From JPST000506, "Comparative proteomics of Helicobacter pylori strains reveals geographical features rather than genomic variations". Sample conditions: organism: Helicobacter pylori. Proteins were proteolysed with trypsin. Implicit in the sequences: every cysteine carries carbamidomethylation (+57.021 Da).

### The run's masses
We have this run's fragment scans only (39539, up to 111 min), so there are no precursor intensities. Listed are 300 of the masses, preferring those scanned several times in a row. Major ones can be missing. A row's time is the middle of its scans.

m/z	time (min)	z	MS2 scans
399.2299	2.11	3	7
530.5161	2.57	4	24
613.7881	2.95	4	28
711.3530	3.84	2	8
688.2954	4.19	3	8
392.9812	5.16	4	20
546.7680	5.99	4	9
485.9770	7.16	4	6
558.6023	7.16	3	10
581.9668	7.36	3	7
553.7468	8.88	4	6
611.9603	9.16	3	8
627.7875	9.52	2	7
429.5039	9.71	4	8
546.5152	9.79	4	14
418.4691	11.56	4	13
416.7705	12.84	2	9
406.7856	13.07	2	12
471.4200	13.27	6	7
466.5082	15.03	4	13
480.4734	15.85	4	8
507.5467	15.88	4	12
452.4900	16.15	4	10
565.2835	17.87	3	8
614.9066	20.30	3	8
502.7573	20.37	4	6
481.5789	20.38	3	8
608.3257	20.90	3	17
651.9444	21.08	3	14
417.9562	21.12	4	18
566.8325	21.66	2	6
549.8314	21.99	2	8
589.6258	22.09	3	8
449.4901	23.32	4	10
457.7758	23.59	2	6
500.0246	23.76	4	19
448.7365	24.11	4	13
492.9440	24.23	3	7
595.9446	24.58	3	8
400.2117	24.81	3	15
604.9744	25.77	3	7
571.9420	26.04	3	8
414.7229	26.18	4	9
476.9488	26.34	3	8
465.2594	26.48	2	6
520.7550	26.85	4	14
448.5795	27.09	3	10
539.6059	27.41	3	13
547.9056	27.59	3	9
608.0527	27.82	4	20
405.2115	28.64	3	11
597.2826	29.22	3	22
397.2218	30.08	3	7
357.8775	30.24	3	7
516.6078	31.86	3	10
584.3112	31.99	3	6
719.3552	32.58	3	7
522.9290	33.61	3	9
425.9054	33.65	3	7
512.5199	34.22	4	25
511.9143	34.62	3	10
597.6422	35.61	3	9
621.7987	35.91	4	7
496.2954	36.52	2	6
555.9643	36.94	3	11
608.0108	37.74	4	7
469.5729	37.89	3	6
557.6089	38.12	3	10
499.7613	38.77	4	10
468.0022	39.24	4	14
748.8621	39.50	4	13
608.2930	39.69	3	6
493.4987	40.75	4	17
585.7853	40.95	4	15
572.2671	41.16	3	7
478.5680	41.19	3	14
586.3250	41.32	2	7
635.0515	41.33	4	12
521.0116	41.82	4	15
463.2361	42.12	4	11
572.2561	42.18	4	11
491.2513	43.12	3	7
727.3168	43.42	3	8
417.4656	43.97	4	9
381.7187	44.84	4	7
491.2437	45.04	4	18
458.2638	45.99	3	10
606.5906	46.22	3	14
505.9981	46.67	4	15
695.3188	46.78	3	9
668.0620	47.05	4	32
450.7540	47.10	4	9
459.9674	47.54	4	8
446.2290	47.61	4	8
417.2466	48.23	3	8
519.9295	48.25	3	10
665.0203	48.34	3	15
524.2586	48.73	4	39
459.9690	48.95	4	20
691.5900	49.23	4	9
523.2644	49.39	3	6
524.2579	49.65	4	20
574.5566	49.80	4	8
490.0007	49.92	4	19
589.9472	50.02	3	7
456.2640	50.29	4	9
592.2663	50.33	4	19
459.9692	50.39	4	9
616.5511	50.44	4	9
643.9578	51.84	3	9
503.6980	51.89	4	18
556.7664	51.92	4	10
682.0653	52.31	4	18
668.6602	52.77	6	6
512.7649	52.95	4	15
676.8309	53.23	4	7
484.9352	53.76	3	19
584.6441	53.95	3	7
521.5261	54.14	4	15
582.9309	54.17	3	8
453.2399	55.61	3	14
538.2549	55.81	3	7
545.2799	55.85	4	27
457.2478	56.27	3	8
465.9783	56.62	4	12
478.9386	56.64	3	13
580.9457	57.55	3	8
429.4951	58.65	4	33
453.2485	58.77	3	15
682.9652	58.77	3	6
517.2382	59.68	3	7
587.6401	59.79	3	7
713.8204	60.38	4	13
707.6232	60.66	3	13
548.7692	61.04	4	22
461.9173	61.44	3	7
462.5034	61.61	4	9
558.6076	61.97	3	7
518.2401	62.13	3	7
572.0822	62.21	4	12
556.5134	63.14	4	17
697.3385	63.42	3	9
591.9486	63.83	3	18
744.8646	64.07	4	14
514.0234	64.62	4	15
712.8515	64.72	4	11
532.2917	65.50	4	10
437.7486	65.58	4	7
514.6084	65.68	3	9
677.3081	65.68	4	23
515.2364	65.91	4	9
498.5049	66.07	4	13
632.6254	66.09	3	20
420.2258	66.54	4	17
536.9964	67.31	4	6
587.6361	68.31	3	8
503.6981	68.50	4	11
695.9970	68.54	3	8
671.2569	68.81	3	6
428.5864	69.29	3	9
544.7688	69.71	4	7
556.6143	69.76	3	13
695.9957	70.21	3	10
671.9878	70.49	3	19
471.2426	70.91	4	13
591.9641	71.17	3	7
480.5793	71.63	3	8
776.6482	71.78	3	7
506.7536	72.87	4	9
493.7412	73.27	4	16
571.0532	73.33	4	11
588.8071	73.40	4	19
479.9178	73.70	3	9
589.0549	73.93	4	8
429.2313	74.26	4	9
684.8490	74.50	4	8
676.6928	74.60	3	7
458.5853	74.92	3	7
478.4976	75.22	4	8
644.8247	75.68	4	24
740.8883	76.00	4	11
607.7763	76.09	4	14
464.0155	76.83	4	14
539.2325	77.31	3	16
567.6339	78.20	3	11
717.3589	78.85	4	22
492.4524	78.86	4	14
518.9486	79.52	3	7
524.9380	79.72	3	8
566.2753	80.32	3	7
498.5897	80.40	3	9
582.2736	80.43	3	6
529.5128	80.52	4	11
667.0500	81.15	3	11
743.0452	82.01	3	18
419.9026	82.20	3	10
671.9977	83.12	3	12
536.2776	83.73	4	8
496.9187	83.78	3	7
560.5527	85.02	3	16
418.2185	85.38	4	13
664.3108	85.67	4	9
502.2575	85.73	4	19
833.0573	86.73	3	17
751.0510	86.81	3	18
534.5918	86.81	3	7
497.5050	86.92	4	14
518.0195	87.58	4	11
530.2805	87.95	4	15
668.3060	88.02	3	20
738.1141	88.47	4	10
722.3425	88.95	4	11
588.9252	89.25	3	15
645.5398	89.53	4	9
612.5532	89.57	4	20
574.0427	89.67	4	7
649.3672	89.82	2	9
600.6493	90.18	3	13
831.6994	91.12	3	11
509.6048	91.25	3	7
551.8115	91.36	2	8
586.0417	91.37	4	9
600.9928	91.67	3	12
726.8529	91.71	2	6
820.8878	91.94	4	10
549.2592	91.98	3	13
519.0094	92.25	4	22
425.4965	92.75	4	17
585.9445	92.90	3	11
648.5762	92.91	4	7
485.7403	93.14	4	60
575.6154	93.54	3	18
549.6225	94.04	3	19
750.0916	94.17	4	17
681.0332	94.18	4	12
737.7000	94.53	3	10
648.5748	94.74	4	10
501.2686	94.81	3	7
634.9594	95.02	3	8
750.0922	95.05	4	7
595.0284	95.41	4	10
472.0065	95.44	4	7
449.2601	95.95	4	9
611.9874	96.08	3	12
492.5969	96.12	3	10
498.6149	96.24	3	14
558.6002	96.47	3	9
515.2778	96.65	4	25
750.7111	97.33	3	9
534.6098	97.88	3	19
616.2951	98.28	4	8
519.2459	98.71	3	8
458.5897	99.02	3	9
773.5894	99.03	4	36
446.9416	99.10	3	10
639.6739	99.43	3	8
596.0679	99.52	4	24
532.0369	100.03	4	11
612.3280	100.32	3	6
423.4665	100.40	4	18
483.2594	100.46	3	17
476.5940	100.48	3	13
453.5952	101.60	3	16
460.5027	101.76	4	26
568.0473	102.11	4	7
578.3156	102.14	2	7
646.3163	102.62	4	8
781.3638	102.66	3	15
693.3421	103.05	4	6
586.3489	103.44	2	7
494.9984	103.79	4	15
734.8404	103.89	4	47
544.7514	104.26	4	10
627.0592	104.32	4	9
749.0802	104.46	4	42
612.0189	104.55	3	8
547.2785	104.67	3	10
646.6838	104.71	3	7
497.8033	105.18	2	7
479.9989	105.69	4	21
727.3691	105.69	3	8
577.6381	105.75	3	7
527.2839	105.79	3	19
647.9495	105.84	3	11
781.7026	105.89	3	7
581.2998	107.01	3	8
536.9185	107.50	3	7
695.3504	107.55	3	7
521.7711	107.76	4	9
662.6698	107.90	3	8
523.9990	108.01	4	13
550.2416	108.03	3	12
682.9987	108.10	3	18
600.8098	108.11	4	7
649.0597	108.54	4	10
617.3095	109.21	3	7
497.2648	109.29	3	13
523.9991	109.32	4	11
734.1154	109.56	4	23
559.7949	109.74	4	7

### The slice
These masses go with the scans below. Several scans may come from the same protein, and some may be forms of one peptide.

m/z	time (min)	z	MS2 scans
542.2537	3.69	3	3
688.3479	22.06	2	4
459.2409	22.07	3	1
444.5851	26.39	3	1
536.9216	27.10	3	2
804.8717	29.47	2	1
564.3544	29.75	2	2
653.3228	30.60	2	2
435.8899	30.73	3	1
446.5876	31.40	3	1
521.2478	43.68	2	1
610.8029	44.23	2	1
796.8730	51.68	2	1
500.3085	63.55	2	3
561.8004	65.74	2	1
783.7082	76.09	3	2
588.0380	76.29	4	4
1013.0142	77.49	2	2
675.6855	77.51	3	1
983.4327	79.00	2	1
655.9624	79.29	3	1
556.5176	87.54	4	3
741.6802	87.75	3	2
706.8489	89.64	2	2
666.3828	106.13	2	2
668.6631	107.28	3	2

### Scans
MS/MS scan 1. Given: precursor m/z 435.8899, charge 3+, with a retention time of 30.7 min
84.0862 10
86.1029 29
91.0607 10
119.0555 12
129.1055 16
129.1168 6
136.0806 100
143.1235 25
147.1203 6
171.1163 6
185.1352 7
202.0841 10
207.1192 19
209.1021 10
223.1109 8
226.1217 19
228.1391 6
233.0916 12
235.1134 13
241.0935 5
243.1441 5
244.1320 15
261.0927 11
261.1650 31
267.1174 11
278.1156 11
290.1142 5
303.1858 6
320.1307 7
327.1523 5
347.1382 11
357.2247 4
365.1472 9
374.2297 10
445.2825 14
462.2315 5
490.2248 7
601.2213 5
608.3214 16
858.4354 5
Peaks accounted for:
261.1650	y2
374.2297	y3
445.2825	y4
608.3214	y5
858.4354	y7
171.1163	b2
129.1055	y1-H2O
243.1441	y2-H2O
244.1320	y2-NH3
357.2247	y3-NH3
143.1235	a2
347.1382	YNS-H2O internal
365.1472	YNS internal
462.2315	YALN internal
Best hit: GLYNSYYALNK
Confidence: 99%

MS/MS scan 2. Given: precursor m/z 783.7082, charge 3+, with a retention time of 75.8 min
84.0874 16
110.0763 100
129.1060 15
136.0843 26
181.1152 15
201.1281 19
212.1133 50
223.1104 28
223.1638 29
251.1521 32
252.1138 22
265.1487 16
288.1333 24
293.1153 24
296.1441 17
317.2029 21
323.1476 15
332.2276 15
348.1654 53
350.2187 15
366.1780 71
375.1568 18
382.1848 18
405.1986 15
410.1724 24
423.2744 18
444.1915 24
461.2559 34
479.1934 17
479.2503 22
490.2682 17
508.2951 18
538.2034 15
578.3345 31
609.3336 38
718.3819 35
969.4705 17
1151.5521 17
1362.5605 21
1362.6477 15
Peaks accounted for:
423.2744	y3
609.3336	y4
1151.5521	y8
1362.6477	y10
366.1780	b3
479.2503	b4
578.3345	b5
129.1060	y1-H2O
348.1654	b3-H2O
461.2559	b4-H2O
718.3819	b7-H2O
969.4705	b9-H2O
201.1281	a2
323.1476	AHN internal
350.2187	VHI internal
479.1934	YEW internal
Best hit: EVHIVSAHNPNYSYEWYLK
Confidence: 90%

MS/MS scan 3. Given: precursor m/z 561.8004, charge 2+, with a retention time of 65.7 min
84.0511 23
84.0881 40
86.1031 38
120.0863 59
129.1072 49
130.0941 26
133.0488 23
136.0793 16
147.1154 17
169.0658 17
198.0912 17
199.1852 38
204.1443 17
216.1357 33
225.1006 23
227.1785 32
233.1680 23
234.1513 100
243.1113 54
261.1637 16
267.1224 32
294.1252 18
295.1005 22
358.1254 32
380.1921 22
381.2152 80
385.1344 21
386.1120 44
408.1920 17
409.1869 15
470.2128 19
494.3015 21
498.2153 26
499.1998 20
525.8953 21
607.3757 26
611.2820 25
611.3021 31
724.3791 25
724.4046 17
Peaks accounted for:
147.1154	y1
234.1513	y2
381.2152	y3
494.3015	y4
607.3757	y5
243.1113	b3
216.1357	y2-H2O
169.0658	b2-NH3
225.1006	b3-H2O
385.1344	b4-H2O
386.1120	b4-NH3
498.2153	b5-H2O
499.1998	b5-NH3
611.3021	b6-H2O
724.3791	b7-H2O
199.1852	IL-CO internal
227.1785	IL internal
233.1680	LF-CO internal
261.1637	LF internal
Best hit: QGGCILLFSK
Confidence: 99%

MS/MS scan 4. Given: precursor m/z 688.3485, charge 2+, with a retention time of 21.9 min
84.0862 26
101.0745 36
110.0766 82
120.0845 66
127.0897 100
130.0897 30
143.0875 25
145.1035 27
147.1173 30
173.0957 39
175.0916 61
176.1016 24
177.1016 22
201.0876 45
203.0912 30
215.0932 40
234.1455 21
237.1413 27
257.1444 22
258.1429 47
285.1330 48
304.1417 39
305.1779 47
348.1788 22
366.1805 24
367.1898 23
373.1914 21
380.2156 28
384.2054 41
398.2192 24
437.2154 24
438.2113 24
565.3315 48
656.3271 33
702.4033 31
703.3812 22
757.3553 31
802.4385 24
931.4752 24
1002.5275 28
Peaks accounted for:
147.1173	y1
305.1779	y3
565.3315	y5
702.4033	y6
203.0912	b2
304.1417	b3
130.0897	y1-NH3
656.3271	b7-H2O
175.0916	a2
348.1788	EVH-H2O internal
366.1805	EVH internal
384.2054	VHF internal
110.0766	immonium H
120.0845	immonium F
Best hit: AMTAAEVHFLSAK
Confidence: 99%

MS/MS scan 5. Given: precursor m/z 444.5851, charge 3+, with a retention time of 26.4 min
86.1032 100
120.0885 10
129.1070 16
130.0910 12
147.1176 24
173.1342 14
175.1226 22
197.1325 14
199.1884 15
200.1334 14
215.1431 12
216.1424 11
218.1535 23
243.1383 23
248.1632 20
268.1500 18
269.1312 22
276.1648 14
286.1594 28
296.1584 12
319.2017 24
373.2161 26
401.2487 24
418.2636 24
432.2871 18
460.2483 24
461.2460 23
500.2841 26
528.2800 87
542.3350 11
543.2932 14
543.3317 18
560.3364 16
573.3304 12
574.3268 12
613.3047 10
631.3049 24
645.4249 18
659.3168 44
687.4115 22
Peaks accounted for:
147.1176	y1
248.1632	y2
319.2017	y3
432.2871	y4
560.3364	y5
286.1594	b2
528.2800	b4
659.3168	b5
129.1070	y1-H2O
130.0910	y1-NH3
542.3350	y5-H2O
543.3317	y5-NH3
268.1500	b2-H2O
269.1312	b2-NH3
500.2841	a4
Best hit: ERLEMIQLATK
Confidence: 99%

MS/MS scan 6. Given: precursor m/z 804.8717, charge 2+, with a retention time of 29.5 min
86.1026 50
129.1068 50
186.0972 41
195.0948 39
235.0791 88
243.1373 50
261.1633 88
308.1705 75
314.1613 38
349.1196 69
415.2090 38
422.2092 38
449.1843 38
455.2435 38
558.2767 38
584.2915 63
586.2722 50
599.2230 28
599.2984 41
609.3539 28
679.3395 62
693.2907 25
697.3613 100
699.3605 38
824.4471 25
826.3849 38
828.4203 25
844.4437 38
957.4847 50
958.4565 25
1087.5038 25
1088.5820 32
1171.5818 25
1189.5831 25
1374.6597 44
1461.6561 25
Peaks accounted for:
261.1633	y2
697.3613	y6
844.4437	y7
957.4847	y8
1088.5820	y9
1189.5831	y10
1374.6597	y12
235.0791	b2
349.1196	b3
679.3395	y6-H2O
1171.5818	y10-H2O
308.1705	GHI internal
455.2435	LFGH internal
Best hit: M(ox)SNATMLFGHIENK
Confidence: 99%

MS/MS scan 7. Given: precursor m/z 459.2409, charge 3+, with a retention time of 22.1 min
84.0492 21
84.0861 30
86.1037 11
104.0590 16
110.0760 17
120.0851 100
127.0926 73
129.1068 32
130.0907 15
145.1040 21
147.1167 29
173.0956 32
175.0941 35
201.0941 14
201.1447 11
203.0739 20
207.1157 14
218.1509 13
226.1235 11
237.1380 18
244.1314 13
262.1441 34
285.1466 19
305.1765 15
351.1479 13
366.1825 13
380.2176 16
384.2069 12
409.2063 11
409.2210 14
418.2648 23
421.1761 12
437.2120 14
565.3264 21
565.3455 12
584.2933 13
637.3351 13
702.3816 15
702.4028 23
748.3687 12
The same neutral mass as scan 4, in a different charge state and at about the same time. Shared peaks include that scan's y1, y3, y5 and y6.
Peaks accounted for:
147.1167	y1
218.1509	y2
305.1765	y3
418.2648	y4
565.3264	y5
702.4028	y6
130.0907	y1-NH3
175.0941	a2
226.1235	TAA-H2O internal
244.1314	TAA internal
366.1825	EVH internal
384.2069	VHF internal
437.2120	AEVH internal
Best hit: AMTAAEVHFLSAK
Confidence: 99%

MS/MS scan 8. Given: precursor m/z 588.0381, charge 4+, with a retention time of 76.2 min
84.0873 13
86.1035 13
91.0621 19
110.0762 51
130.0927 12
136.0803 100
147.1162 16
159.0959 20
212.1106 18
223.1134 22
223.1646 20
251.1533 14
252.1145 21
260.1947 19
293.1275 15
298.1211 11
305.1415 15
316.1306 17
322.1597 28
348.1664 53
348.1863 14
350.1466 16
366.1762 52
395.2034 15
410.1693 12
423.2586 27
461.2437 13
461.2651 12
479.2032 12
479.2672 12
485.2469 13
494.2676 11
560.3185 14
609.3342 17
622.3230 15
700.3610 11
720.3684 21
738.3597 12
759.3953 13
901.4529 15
Peaks accounted for:
147.1162	y1
260.1947	y2
423.2586	y3
609.3342	y4
738.3597	y5
901.4529	y6
366.1762	b3
479.2672	b4
494.2676	b9^2
720.3684	y5-H2O
348.1664	b3-H2O
461.2437	b4-H2O
560.3185	b5-H2O
485.2469	b9-H2O^2
395.2034	VSAH internal
Best hit: EVHIVSAHNPNYSYEWYLK
Confidence: 99%

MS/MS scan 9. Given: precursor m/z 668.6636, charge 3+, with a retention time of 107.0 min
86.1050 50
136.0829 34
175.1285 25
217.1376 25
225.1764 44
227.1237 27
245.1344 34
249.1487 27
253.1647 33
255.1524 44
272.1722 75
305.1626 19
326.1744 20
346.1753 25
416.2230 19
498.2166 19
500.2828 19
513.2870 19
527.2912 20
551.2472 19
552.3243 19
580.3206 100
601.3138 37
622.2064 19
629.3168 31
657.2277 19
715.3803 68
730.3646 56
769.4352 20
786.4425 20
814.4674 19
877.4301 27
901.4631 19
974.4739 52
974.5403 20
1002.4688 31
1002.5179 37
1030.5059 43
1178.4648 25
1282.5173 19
Peaks accounted for:
272.1722	y2
500.2828	y4
629.3168	y5
730.3646	y6
877.4301	y7
974.4739	y8
217.1376	b3^2
580.3206	b4
901.4631	b7
1030.5059	b8
255.1524	y2-NH3
253.1647	b2-NH3
416.2230	b3-NH3
552.3243	a4
326.1744	VEP internal
346.1753	PFT internal
Best hit: RIYFYASEPFTEVEPR
Confidence: 99%

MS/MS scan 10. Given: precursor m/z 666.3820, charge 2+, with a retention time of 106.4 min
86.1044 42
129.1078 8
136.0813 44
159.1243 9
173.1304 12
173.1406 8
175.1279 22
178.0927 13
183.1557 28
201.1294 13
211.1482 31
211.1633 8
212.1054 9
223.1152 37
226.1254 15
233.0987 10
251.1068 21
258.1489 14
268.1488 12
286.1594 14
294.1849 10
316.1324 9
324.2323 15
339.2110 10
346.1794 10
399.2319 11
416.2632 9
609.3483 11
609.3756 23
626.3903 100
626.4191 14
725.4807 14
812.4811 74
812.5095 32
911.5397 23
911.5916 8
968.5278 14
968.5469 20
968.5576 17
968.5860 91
Peaks accounted for:
175.1279	y1
416.2632	y3
626.3903	y5
725.4807	y6
812.5095	y7
251.1068	b2
286.1594	y2-NH3
399.2319	y3-NH3
609.3756	y5-NH3
233.0987	b2-H2O
136.0813	a1
223.1152	a2
258.1489	GIS internal
324.2323	PLI internal
Best hit: YSVGISVPLIQR
Confidence: 90%

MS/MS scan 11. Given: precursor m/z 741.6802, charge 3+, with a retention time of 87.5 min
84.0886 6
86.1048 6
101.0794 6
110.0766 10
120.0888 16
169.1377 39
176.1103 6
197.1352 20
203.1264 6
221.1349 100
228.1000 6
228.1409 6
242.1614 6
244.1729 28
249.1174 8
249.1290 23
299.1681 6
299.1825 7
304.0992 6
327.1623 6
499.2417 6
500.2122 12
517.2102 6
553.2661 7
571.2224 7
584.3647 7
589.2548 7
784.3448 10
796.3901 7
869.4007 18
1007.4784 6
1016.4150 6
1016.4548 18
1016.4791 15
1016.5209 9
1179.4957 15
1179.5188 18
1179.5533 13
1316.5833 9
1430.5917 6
Peaks accounted for:
869.4007	y8
1016.4791	y9
1179.5533	y10
1316.5833	y11
1430.5917	y12
249.1290	b2
500.2122	y9-NH3^2
1016.4548	b19-NH3^2
221.1349	a2
Best hit: TFVASSVTNHYFSSASQSFR
Confidence: 90%

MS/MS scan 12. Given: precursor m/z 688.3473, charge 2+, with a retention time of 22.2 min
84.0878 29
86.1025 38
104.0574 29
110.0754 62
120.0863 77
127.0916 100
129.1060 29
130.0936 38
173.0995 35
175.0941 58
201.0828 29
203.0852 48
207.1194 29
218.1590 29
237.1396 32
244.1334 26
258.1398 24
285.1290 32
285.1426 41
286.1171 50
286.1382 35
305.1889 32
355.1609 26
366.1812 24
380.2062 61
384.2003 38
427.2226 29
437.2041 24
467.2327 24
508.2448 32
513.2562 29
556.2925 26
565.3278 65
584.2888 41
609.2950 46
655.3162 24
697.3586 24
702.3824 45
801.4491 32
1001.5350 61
Peaks accounted for:
305.1889	y3
565.3278	y5
702.3824	y6
801.4491	y7
1001.5350	y9
203.0852	b2
286.1171	b3-H2O
175.0941	a2
384.2003	VHF internal
437.2041	AEVH internal
Best hit: AMTAAEVHFLSAK
Confidence: 99%

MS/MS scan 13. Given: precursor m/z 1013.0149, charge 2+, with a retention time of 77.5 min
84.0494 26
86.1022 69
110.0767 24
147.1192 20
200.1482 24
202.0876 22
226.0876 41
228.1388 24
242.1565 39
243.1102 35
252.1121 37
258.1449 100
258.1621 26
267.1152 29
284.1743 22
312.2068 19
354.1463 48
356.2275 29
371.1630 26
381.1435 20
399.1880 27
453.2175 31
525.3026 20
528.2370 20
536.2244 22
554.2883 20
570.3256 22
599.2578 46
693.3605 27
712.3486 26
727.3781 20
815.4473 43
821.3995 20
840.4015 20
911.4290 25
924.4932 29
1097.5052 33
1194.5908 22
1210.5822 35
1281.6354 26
Peaks accounted for:
815.4473	y7
1194.5908	y10
258.1449	b3
570.3256	b6
1097.5052	b10
1210.5822	b11
1281.6354	b12
356.2275	y3-H2O
727.3781	y6-NH3
371.1630	QQN internal
381.1435	NHE internal
Best hit: SGIIQAFNHEIAQQNQVK
Confidence: 90%

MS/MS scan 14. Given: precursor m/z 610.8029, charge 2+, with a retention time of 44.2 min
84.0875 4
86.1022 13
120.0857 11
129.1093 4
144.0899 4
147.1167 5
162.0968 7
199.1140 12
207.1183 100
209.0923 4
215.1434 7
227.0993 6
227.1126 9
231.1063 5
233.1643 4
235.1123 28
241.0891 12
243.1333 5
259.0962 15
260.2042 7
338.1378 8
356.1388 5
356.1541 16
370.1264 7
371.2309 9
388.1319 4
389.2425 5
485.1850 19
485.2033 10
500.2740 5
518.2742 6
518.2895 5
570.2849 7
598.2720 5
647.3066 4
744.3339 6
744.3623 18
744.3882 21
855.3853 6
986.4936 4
Peaks accounted for:
147.1167	y1
260.2042	y2
389.2425	y3
518.2895	y4
647.3066	y5
744.3882	y6
986.4936	y8
235.1123	b2
371.2309	y3-H2O
500.2740	y4-H2O
855.3853	y7-H2O
207.1183	a2
215.1434	LE-CO internal
241.0891	EE-H2O internal
243.1333	LE internal
259.0962	EE internal
338.1378	EPE-H2O internal
356.1541	EPE internal
598.2720	PEEEL internal
Best hit: SFLEPEEELK
Confidence: 99%

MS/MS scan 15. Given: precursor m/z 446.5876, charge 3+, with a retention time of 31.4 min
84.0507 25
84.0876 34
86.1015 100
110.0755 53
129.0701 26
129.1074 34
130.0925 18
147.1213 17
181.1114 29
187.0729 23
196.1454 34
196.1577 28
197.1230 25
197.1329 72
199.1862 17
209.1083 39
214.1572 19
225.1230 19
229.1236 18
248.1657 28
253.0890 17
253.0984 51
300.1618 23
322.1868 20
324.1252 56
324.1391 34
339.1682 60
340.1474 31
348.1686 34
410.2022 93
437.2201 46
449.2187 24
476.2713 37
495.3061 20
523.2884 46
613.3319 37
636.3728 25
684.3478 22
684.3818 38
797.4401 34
Peaks accounted for:
248.1657	y2
476.2713	y4
613.3319	y5
684.3818	y6
797.4401	y7
225.1230	b2-NH3
339.1682	b3-H2O
340.1474	b3-NH3
410.2022	b4-H2O
523.2884	b5-H2O
636.3728	b6-H2O
214.1572	a2
322.1868	LAH internal
324.1252	AHD internal
437.2201	LAHD internal
Best hit: QIDALLAHDITK
Confidence: 90%

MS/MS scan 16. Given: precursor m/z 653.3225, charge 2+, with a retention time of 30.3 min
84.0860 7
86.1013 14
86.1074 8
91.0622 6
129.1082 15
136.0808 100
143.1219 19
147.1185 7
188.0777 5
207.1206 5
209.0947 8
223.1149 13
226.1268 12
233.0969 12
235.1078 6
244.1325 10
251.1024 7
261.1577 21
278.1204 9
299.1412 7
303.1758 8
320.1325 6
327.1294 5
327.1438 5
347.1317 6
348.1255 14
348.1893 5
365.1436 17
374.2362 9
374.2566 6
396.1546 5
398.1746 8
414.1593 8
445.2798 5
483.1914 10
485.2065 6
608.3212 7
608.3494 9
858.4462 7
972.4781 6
The same neutral mass as scan 1, in a different charge state and at about the same time. Shared peaks include scan 1's y2, y3, y4 and y7.
Peaks accounted for:
147.1185	y1
261.1577	y2
374.2362	y3
445.2798	y4
608.3494	y5
858.4462	y7
972.4781	y8
244.1325	y2-NH3
143.1219	a2
347.1317	YNS-H2O internal
348.1893	YAL internal
365.1436	YNS internal
398.1746	YYA internal
485.2065	SYYA internal
Best hit: GLYNSYYALNK
Confidence: 99%

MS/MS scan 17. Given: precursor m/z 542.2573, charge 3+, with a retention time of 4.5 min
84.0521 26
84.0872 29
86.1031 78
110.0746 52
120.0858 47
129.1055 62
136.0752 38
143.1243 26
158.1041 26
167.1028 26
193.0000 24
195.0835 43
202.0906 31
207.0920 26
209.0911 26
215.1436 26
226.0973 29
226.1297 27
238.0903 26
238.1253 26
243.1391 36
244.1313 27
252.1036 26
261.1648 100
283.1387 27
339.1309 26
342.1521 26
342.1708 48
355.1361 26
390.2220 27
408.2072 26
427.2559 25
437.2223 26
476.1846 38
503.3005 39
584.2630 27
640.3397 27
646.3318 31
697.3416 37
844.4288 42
Peaks accounted for:
261.1648	y2
503.3005	y4
640.3397	y5
697.3416	y6
844.4288	y7
244.1313	y2-NH3
243.1391	y4-H2O^2
342.1521	FGH internal
Best hit: M(ox)SNATM(ox)LFGHIENK
Confidence: 90%

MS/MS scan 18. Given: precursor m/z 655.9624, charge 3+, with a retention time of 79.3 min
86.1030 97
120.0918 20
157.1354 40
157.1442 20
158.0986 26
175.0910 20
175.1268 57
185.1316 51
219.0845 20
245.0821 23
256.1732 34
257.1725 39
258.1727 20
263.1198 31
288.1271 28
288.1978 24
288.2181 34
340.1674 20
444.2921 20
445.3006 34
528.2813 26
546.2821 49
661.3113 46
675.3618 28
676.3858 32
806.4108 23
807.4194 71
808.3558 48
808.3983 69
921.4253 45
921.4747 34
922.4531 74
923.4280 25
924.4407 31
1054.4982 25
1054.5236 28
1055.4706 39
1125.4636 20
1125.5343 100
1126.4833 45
Peaks accounted for:
288.1978	y2
546.2821	y4
661.3113	y5
808.3983	y6
921.4747	y7
158.0986	y1-NH3
528.2813	y4-H2O
Best hit: AGVDSM(ox)PGGGAEIFDEEIR
Confidence: 90%

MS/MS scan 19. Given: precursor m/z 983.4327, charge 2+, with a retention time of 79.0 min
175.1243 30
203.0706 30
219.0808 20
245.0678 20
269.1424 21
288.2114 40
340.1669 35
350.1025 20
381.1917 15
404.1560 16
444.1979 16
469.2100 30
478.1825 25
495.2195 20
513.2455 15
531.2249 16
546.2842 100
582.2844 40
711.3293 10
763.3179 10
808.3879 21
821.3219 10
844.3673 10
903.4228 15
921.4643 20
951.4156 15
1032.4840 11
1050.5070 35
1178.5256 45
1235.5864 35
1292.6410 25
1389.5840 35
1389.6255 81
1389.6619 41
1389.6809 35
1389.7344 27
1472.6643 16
The same neutral mass as scan 18, in a different charge state and at about the same time. Shared peaks include that scan's y4, y6 and y7.
Peaks accounted for:
175.1243	y1
288.2114	y2
546.2842	y4
808.3879	y6
921.4643	y7
1050.5070	y8
1178.5256	y10
1235.5864	y11
1292.6410	y12
1389.6619	y13
903.4228	y7-H2O
1032.4840	y8-H2O
350.1025	DSM(ox) internal
469.2100	PGGGAE internal
Best hit: AGVDSM(ox)PGGGAEIFDEEIR
Confidence: 99%

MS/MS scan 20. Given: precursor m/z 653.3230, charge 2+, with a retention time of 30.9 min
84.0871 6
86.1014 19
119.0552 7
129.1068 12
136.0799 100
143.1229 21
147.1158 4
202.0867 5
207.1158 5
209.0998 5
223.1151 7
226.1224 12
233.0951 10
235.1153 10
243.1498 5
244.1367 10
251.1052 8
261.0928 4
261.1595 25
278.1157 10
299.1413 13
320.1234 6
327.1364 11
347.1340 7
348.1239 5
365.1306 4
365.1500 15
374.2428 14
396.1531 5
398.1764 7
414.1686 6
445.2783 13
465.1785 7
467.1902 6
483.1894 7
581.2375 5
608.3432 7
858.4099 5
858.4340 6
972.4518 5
Same precursor as scan 16. Recurring here: scan 16's y1, y2, y3, y4, y5 and y7.
Peaks accounted for:
147.1158	y1
261.1595	y2
374.2428	y3
445.2783	y4
608.3432	y5
858.4340	y7
972.4518	y8
243.1498	y2-H2O
244.1367	y2-NH3
143.1229	a2
347.1340	YNS-H2O internal
365.1500	YNS internal
396.1531	SYY-H2O internal
398.1764	YYA internal
414.1686	SYY internal
Best hit: GLYNSYYALNK
Confidence: 99%

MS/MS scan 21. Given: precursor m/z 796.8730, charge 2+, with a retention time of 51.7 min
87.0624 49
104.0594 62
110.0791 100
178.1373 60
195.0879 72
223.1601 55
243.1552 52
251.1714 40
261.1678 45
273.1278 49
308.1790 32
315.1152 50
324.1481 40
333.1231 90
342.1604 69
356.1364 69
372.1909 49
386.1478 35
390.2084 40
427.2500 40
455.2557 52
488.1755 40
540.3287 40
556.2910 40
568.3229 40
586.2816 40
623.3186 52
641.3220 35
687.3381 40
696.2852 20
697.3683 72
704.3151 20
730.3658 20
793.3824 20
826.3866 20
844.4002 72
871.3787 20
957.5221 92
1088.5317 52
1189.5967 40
Relative to scan 6, this peptide measures about 16.00 Da lighter. The peaks in common include that scan's y6 and y10. Shifted by that mass: scan 6's b3 to 333.1231.
Peaks accounted for:
390.2084	y3
697.3683	y6
844.4002	y7
957.5221	y8
1088.5317	y9
1189.5967	y10
333.1231	b3
372.1909	y3-H2O
623.3186	y5-NH3
586.2816	y10-H2O^2
315.1152	b3-H2O
386.1478	b4-H2O
488.1755	b5-NH3
342.1604	FGH internal
Best hit: MSNATMLFGHIENK
Confidence: 99%

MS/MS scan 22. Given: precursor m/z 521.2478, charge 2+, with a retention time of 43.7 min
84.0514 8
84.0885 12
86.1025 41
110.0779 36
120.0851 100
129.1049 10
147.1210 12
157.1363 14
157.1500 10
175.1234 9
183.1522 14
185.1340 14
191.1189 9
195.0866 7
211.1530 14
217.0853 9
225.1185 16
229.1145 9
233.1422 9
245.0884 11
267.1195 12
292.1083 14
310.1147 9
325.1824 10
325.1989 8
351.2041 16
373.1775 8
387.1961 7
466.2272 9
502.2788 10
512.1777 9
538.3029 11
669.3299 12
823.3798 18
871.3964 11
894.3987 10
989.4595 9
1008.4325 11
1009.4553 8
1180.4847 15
Peaks accounted for:
351.2041	y3
466.2272	y4
823.3798	y7
894.3987	y8
129.1049	y1-H2O
120.0851	a1
191.1189	a2
Best hit: FADELDGFK
Confidence: 99%

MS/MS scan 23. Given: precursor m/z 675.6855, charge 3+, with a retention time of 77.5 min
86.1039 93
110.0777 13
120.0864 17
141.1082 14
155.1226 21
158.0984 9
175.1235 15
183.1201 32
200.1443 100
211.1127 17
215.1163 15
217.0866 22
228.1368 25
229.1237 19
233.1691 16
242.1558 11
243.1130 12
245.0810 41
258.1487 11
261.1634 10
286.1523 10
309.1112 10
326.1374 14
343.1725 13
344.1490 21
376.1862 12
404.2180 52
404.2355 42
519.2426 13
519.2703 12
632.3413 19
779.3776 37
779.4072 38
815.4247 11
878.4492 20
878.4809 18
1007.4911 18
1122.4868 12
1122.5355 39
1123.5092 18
Peaks accounted for:
815.4247	y7
258.1487	b3
632.3413	b12-H2O^2
Best hit: SGIIQAFNHEIAQQNQVK
Confidence: 60%

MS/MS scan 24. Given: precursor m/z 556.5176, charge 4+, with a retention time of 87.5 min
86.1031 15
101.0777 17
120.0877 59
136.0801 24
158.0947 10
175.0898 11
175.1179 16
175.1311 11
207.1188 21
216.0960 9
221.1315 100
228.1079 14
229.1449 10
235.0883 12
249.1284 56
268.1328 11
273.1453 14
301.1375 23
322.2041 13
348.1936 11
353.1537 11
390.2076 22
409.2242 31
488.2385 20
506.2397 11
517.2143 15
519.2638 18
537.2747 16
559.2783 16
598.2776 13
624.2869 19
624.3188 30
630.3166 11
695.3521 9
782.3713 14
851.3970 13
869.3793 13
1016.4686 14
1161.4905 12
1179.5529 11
Same neutral mass as scan 11, at another charge and at about the same time. The peaks in common include that scan's b2, y9 and y10.
Peaks accounted for:
175.1179	y1
409.2242	y3
537.2747	y4
624.3188	y5
695.3521	y6
782.3713	y7
869.3793	y8
1016.4686	y9
1179.5529	y10
249.1284	b2
348.1936	b3
158.0947	y1-NH3
519.2638	y4-H2O
851.3970	y8-H2O
1161.4905	y10-H2O
488.2385	b5-H2O
221.1315	a2
216.0960	TN internal
353.1537	TNH internal
Best hit: TFVASSVTNHYFSSASQSFR
Confidence: 99%

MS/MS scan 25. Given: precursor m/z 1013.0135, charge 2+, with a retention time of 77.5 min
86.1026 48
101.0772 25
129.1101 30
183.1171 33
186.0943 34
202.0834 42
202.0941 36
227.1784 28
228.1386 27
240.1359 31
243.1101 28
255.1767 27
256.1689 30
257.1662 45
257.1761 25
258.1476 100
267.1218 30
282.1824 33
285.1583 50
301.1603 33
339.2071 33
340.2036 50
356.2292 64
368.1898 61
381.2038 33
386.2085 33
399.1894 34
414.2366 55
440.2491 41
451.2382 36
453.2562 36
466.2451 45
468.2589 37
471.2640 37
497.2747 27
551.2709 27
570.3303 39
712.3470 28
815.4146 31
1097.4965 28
Same precursor as scan 13 and at about the same time. The peaks in common include that scan's b3, b6 and b10.
Peaks accounted for:
815.4146	y7
258.1476	b3
570.3303	b6
1097.4965	b10
356.2292	y3-H2O
471.2640	y4-NH3
240.1359	b3-H2O
Best hit: SGIIQAFNHEIAQQNQVK
Confidence: 60%

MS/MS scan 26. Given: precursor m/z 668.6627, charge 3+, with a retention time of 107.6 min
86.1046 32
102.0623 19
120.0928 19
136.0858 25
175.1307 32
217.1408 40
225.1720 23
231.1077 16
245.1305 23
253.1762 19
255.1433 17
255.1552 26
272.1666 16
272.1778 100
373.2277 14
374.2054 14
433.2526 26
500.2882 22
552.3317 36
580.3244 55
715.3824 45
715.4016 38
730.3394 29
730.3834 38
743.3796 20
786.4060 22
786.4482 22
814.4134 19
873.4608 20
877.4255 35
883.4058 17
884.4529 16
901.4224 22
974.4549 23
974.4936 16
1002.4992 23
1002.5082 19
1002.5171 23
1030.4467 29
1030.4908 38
Same precursor as scan 9. The peaks in common include scan 9's b4, b8, y2, y4, y7 and y8.
Peaks accounted for:
272.1666	y2
500.2882	y4
730.3834	y6
877.4255	y7
974.4936	y8
433.2526	b3
580.3244	b4
743.3796	b5
814.4134	b6
901.4224	b7
1030.4908	b8
255.1433	y2-NH3
883.4058	b7-H2O
884.4529	b7-NH3
552.3317	a4
715.3824	a5
873.4608	a7
1002.4992	p^2
Best hit: RIYFYASEPFTEVEPR
Confidence: 99%

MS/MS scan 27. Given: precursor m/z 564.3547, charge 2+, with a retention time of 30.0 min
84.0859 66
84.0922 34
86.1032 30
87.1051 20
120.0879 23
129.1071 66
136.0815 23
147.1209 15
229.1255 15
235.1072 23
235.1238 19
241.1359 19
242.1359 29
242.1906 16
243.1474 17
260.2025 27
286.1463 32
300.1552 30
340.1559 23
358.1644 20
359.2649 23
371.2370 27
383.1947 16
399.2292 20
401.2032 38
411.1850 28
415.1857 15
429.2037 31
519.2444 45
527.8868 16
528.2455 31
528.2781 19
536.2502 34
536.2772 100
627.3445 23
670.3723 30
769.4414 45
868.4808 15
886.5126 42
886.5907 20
Peaks accounted for:
260.2025	y2
359.2649	y3
886.5126	y8
242.1906	b2
371.2370	b3
670.3723	b6
769.4414	b7
868.4808	b8
Best hit: KIEIDAVVLK
Confidence: 99%

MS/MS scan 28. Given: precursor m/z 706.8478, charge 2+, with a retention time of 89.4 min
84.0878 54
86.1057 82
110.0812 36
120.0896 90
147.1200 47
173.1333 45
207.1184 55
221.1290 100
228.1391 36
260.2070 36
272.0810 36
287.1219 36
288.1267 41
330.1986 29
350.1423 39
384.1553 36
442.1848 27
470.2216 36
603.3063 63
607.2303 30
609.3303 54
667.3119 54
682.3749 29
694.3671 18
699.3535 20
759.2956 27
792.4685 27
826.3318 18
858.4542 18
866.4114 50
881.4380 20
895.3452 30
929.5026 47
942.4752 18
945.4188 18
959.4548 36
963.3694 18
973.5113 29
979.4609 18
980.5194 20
Peaks accounted for: no assignments
Best hit: unidentified

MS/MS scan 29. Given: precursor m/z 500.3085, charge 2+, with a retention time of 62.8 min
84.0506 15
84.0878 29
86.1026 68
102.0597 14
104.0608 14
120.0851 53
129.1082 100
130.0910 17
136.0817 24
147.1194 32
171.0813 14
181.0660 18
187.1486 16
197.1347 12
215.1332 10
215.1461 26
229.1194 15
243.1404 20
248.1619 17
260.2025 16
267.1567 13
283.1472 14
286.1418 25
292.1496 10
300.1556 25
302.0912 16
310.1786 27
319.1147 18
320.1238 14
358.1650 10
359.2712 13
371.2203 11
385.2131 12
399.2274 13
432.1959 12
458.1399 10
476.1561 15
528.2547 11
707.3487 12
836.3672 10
Relative to scan 27, the neutral mass is about 128.09 Da lighter. Recurring here: that scan's y2 and y3. Shifted by that mass: that scan's b3 to 243.1404 (b2 here).
Peaks accounted for:
260.2025	y2
359.2712	y3
243.1404	b2
130.0910	y1-NH3
215.1332	a2
Best hit: IEIDAVVLK
Confidence: 75%
Runners-up: LEGVILDLK (5%)
More than one peptide fits the precursor and some of the fragments.

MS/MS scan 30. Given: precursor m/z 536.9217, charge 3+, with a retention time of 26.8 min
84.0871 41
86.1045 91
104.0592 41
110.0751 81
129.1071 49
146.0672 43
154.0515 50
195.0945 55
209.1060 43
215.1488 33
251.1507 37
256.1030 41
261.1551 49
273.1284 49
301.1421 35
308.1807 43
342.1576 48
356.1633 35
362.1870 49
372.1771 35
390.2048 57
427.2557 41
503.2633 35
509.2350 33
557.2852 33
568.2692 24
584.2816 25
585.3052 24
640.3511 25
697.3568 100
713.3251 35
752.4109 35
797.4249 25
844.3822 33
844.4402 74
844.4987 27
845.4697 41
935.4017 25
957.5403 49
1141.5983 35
Same neutral mass as scan 6, in a different charge state, but 3 min earlier. Shared peaks include that scan's y2, y6 and y7.
Peaks accounted for:
261.1551	y2
390.2048	y3
503.2633	y4
640.3511	y5
697.3568	y6
844.4402	y7
957.5403	y8
129.1071	y1-H2O
372.1771	y3-H2O
356.1633	b4-CH4SO
308.1807	GHI internal
342.1576	FGH internal
110.0751	immonium H
Best hit: M(ox)SNATMLFGHIENK
Confidence: 55%
Runners-up: MSNATM(ox)LFGHIENK (45%)
Too few site-determining ions to place the modification firmly.

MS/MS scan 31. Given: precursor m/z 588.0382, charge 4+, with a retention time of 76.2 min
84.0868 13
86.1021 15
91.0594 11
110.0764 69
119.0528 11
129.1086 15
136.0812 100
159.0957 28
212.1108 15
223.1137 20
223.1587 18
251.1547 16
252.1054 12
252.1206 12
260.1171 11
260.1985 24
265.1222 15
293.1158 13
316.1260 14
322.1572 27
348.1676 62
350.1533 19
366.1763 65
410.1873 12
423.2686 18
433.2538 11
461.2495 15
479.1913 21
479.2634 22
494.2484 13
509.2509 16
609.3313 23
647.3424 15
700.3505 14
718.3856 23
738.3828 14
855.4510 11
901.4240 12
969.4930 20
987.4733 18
Same precursor as scan 8 and at about the same time. Recurring here: that scan's b3, b4, y2, y3 and y4.
Peaks accounted for:
260.1985	y2
423.2686	y3
609.3313	y4
738.3828	y5
901.4240	y6
366.1763	b3
479.2634	b4
987.4733	b9
494.2484	b9^2
348.1676	b3-H2O
461.2495	b4-H2O
647.3424	b6-H2O
718.3856	b7-H2O
855.4510	b8-H2O
969.4930	b9-H2O
252.1054	HN internal
265.1222	YE-CO internal
293.1158	YE internal
316.1260	EW internal
322.1572	WY-CO internal
350.1533	WY internal
479.1913	YEW internal
Best hit: EVHIVSAHNPNYSYEWYLK
Confidence: 90%

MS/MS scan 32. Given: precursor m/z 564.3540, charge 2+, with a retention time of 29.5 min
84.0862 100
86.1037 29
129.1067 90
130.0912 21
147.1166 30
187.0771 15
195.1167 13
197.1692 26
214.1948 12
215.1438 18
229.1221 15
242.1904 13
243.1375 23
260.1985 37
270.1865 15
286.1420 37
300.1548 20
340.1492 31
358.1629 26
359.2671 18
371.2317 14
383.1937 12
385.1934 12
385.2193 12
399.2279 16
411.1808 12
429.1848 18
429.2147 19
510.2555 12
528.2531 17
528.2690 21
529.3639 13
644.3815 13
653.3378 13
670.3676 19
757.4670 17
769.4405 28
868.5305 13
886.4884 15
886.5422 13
Same precursor as scan 27. Shared peaks include scan 27's b2, b3, b6, b7, y2 and y3.
Peaks accounted for:
147.1166	y1
260.1985	y2
359.2671	y3
529.3639	y5
644.3815	y6
757.4670	y7
886.5422	y8
242.1904	b2
371.2317	b3
670.3676	b6
769.4405	b7
385.2193	b7^2
868.5305	b8
130.0912	y1-NH3
653.3378	b6-NH3
214.1948	a2
270.1865	AVV internal
286.1420	DAV internal
300.1548	IDA internal
340.1492	EID-H2O internal
358.1629	EID internal
399.2279	IDAV internal
Best hit: KIEIDAVVLK
Confidence: 99%

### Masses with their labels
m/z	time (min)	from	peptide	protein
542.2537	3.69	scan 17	M(ox)SNATM(ox)LFGHIENK	mqnE
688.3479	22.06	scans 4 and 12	AMTAAEVHFLSAK	mqnE
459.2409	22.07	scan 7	AMTAAEVHFLSAK	mqnE
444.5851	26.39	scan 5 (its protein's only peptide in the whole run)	ERLEMIQLATK	coaD (rests on one peptide)
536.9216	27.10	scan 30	M(ox)SNATMLFGHIENK (site uncertain)	mqnE
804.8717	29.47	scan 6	M(ox)SNATMLFGHIENK	mqnE
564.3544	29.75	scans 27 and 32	KIEIDAVVLK	homB
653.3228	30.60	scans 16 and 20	GLYNSYYALNK	homB
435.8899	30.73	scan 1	GLYNSYYALNK	homB
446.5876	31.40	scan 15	QIDALLAHDITK	a variant or close relative of NYN domain-containing protein (A0A7K1P1D0)
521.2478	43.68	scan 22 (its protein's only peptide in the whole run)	FADELDGFK	recG (rests on one peptide)
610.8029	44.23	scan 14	SFLEPEEELK	NYN domain-containing protein (A0A7K1P1D0)
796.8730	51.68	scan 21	MSNATMLFGHIENK	mqnE
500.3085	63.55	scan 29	IEIDAVVLK (uncertain)	homB, if the peptide is right
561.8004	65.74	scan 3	QGGCILLFSK	NYN domain-containing protein (A0A7K1P1D0)
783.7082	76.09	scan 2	EVHIVSAHNPNYSYEWYLK	mqnE
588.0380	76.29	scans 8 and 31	EVHIVSAHNPNYSYEWYLK	mqnE
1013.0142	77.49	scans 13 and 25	SGIIQAFNHEIAQQNQVK	NYN domain-containing protein (A0A7K1P1D0)
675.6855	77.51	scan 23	SGIIQAFNHEIAQQNQVK (uncertain)	NYN domain-containing protein (A0A7K1P1D0), if the peptide is right
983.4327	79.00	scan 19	AGVDSM(ox)PGGGAEIFDEEIR	mqnE
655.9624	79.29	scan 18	AGVDSM(ox)PGGGAEIFDEEIR	mqnE
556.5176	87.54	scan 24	TFVASSVTNHYFSSASQSFR	homB
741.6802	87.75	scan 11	TFVASSVTNHYFSSASQSFR	homB
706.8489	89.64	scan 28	unassigned	-
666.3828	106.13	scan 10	YSVGISVPLIQR	a variant or close relative of homB
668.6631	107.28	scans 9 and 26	RIYFYASEPFTEVEPR	NYN domain-containing protein (A0A7K1P1D0)

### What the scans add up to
- Scans 1, 10, 11, 16, 20, 24, 27 and 32: 4 peptides of HomB (homB, B6RSE8) or of its close relatives. Scan 29 may belong here too.
- Scans 2, 4, 6, 7, 8, 12, 17, 18, 19, 21, 30 and 31: 4 peptides of Aminodeoxyfutalosine synthase (mqnE, A0AAE7TSM8). These scans cover residues 99-117, 133-145, 160-178 and 204-217 of its 360 residues.
- Scans 3, 9, 13, 14, 15 and 26: 5 peptides of NYN domain-containing protein (F7218_05405, A0A7K1P1D0) or of its close relatives. Scans 23 and 25 may belong here too.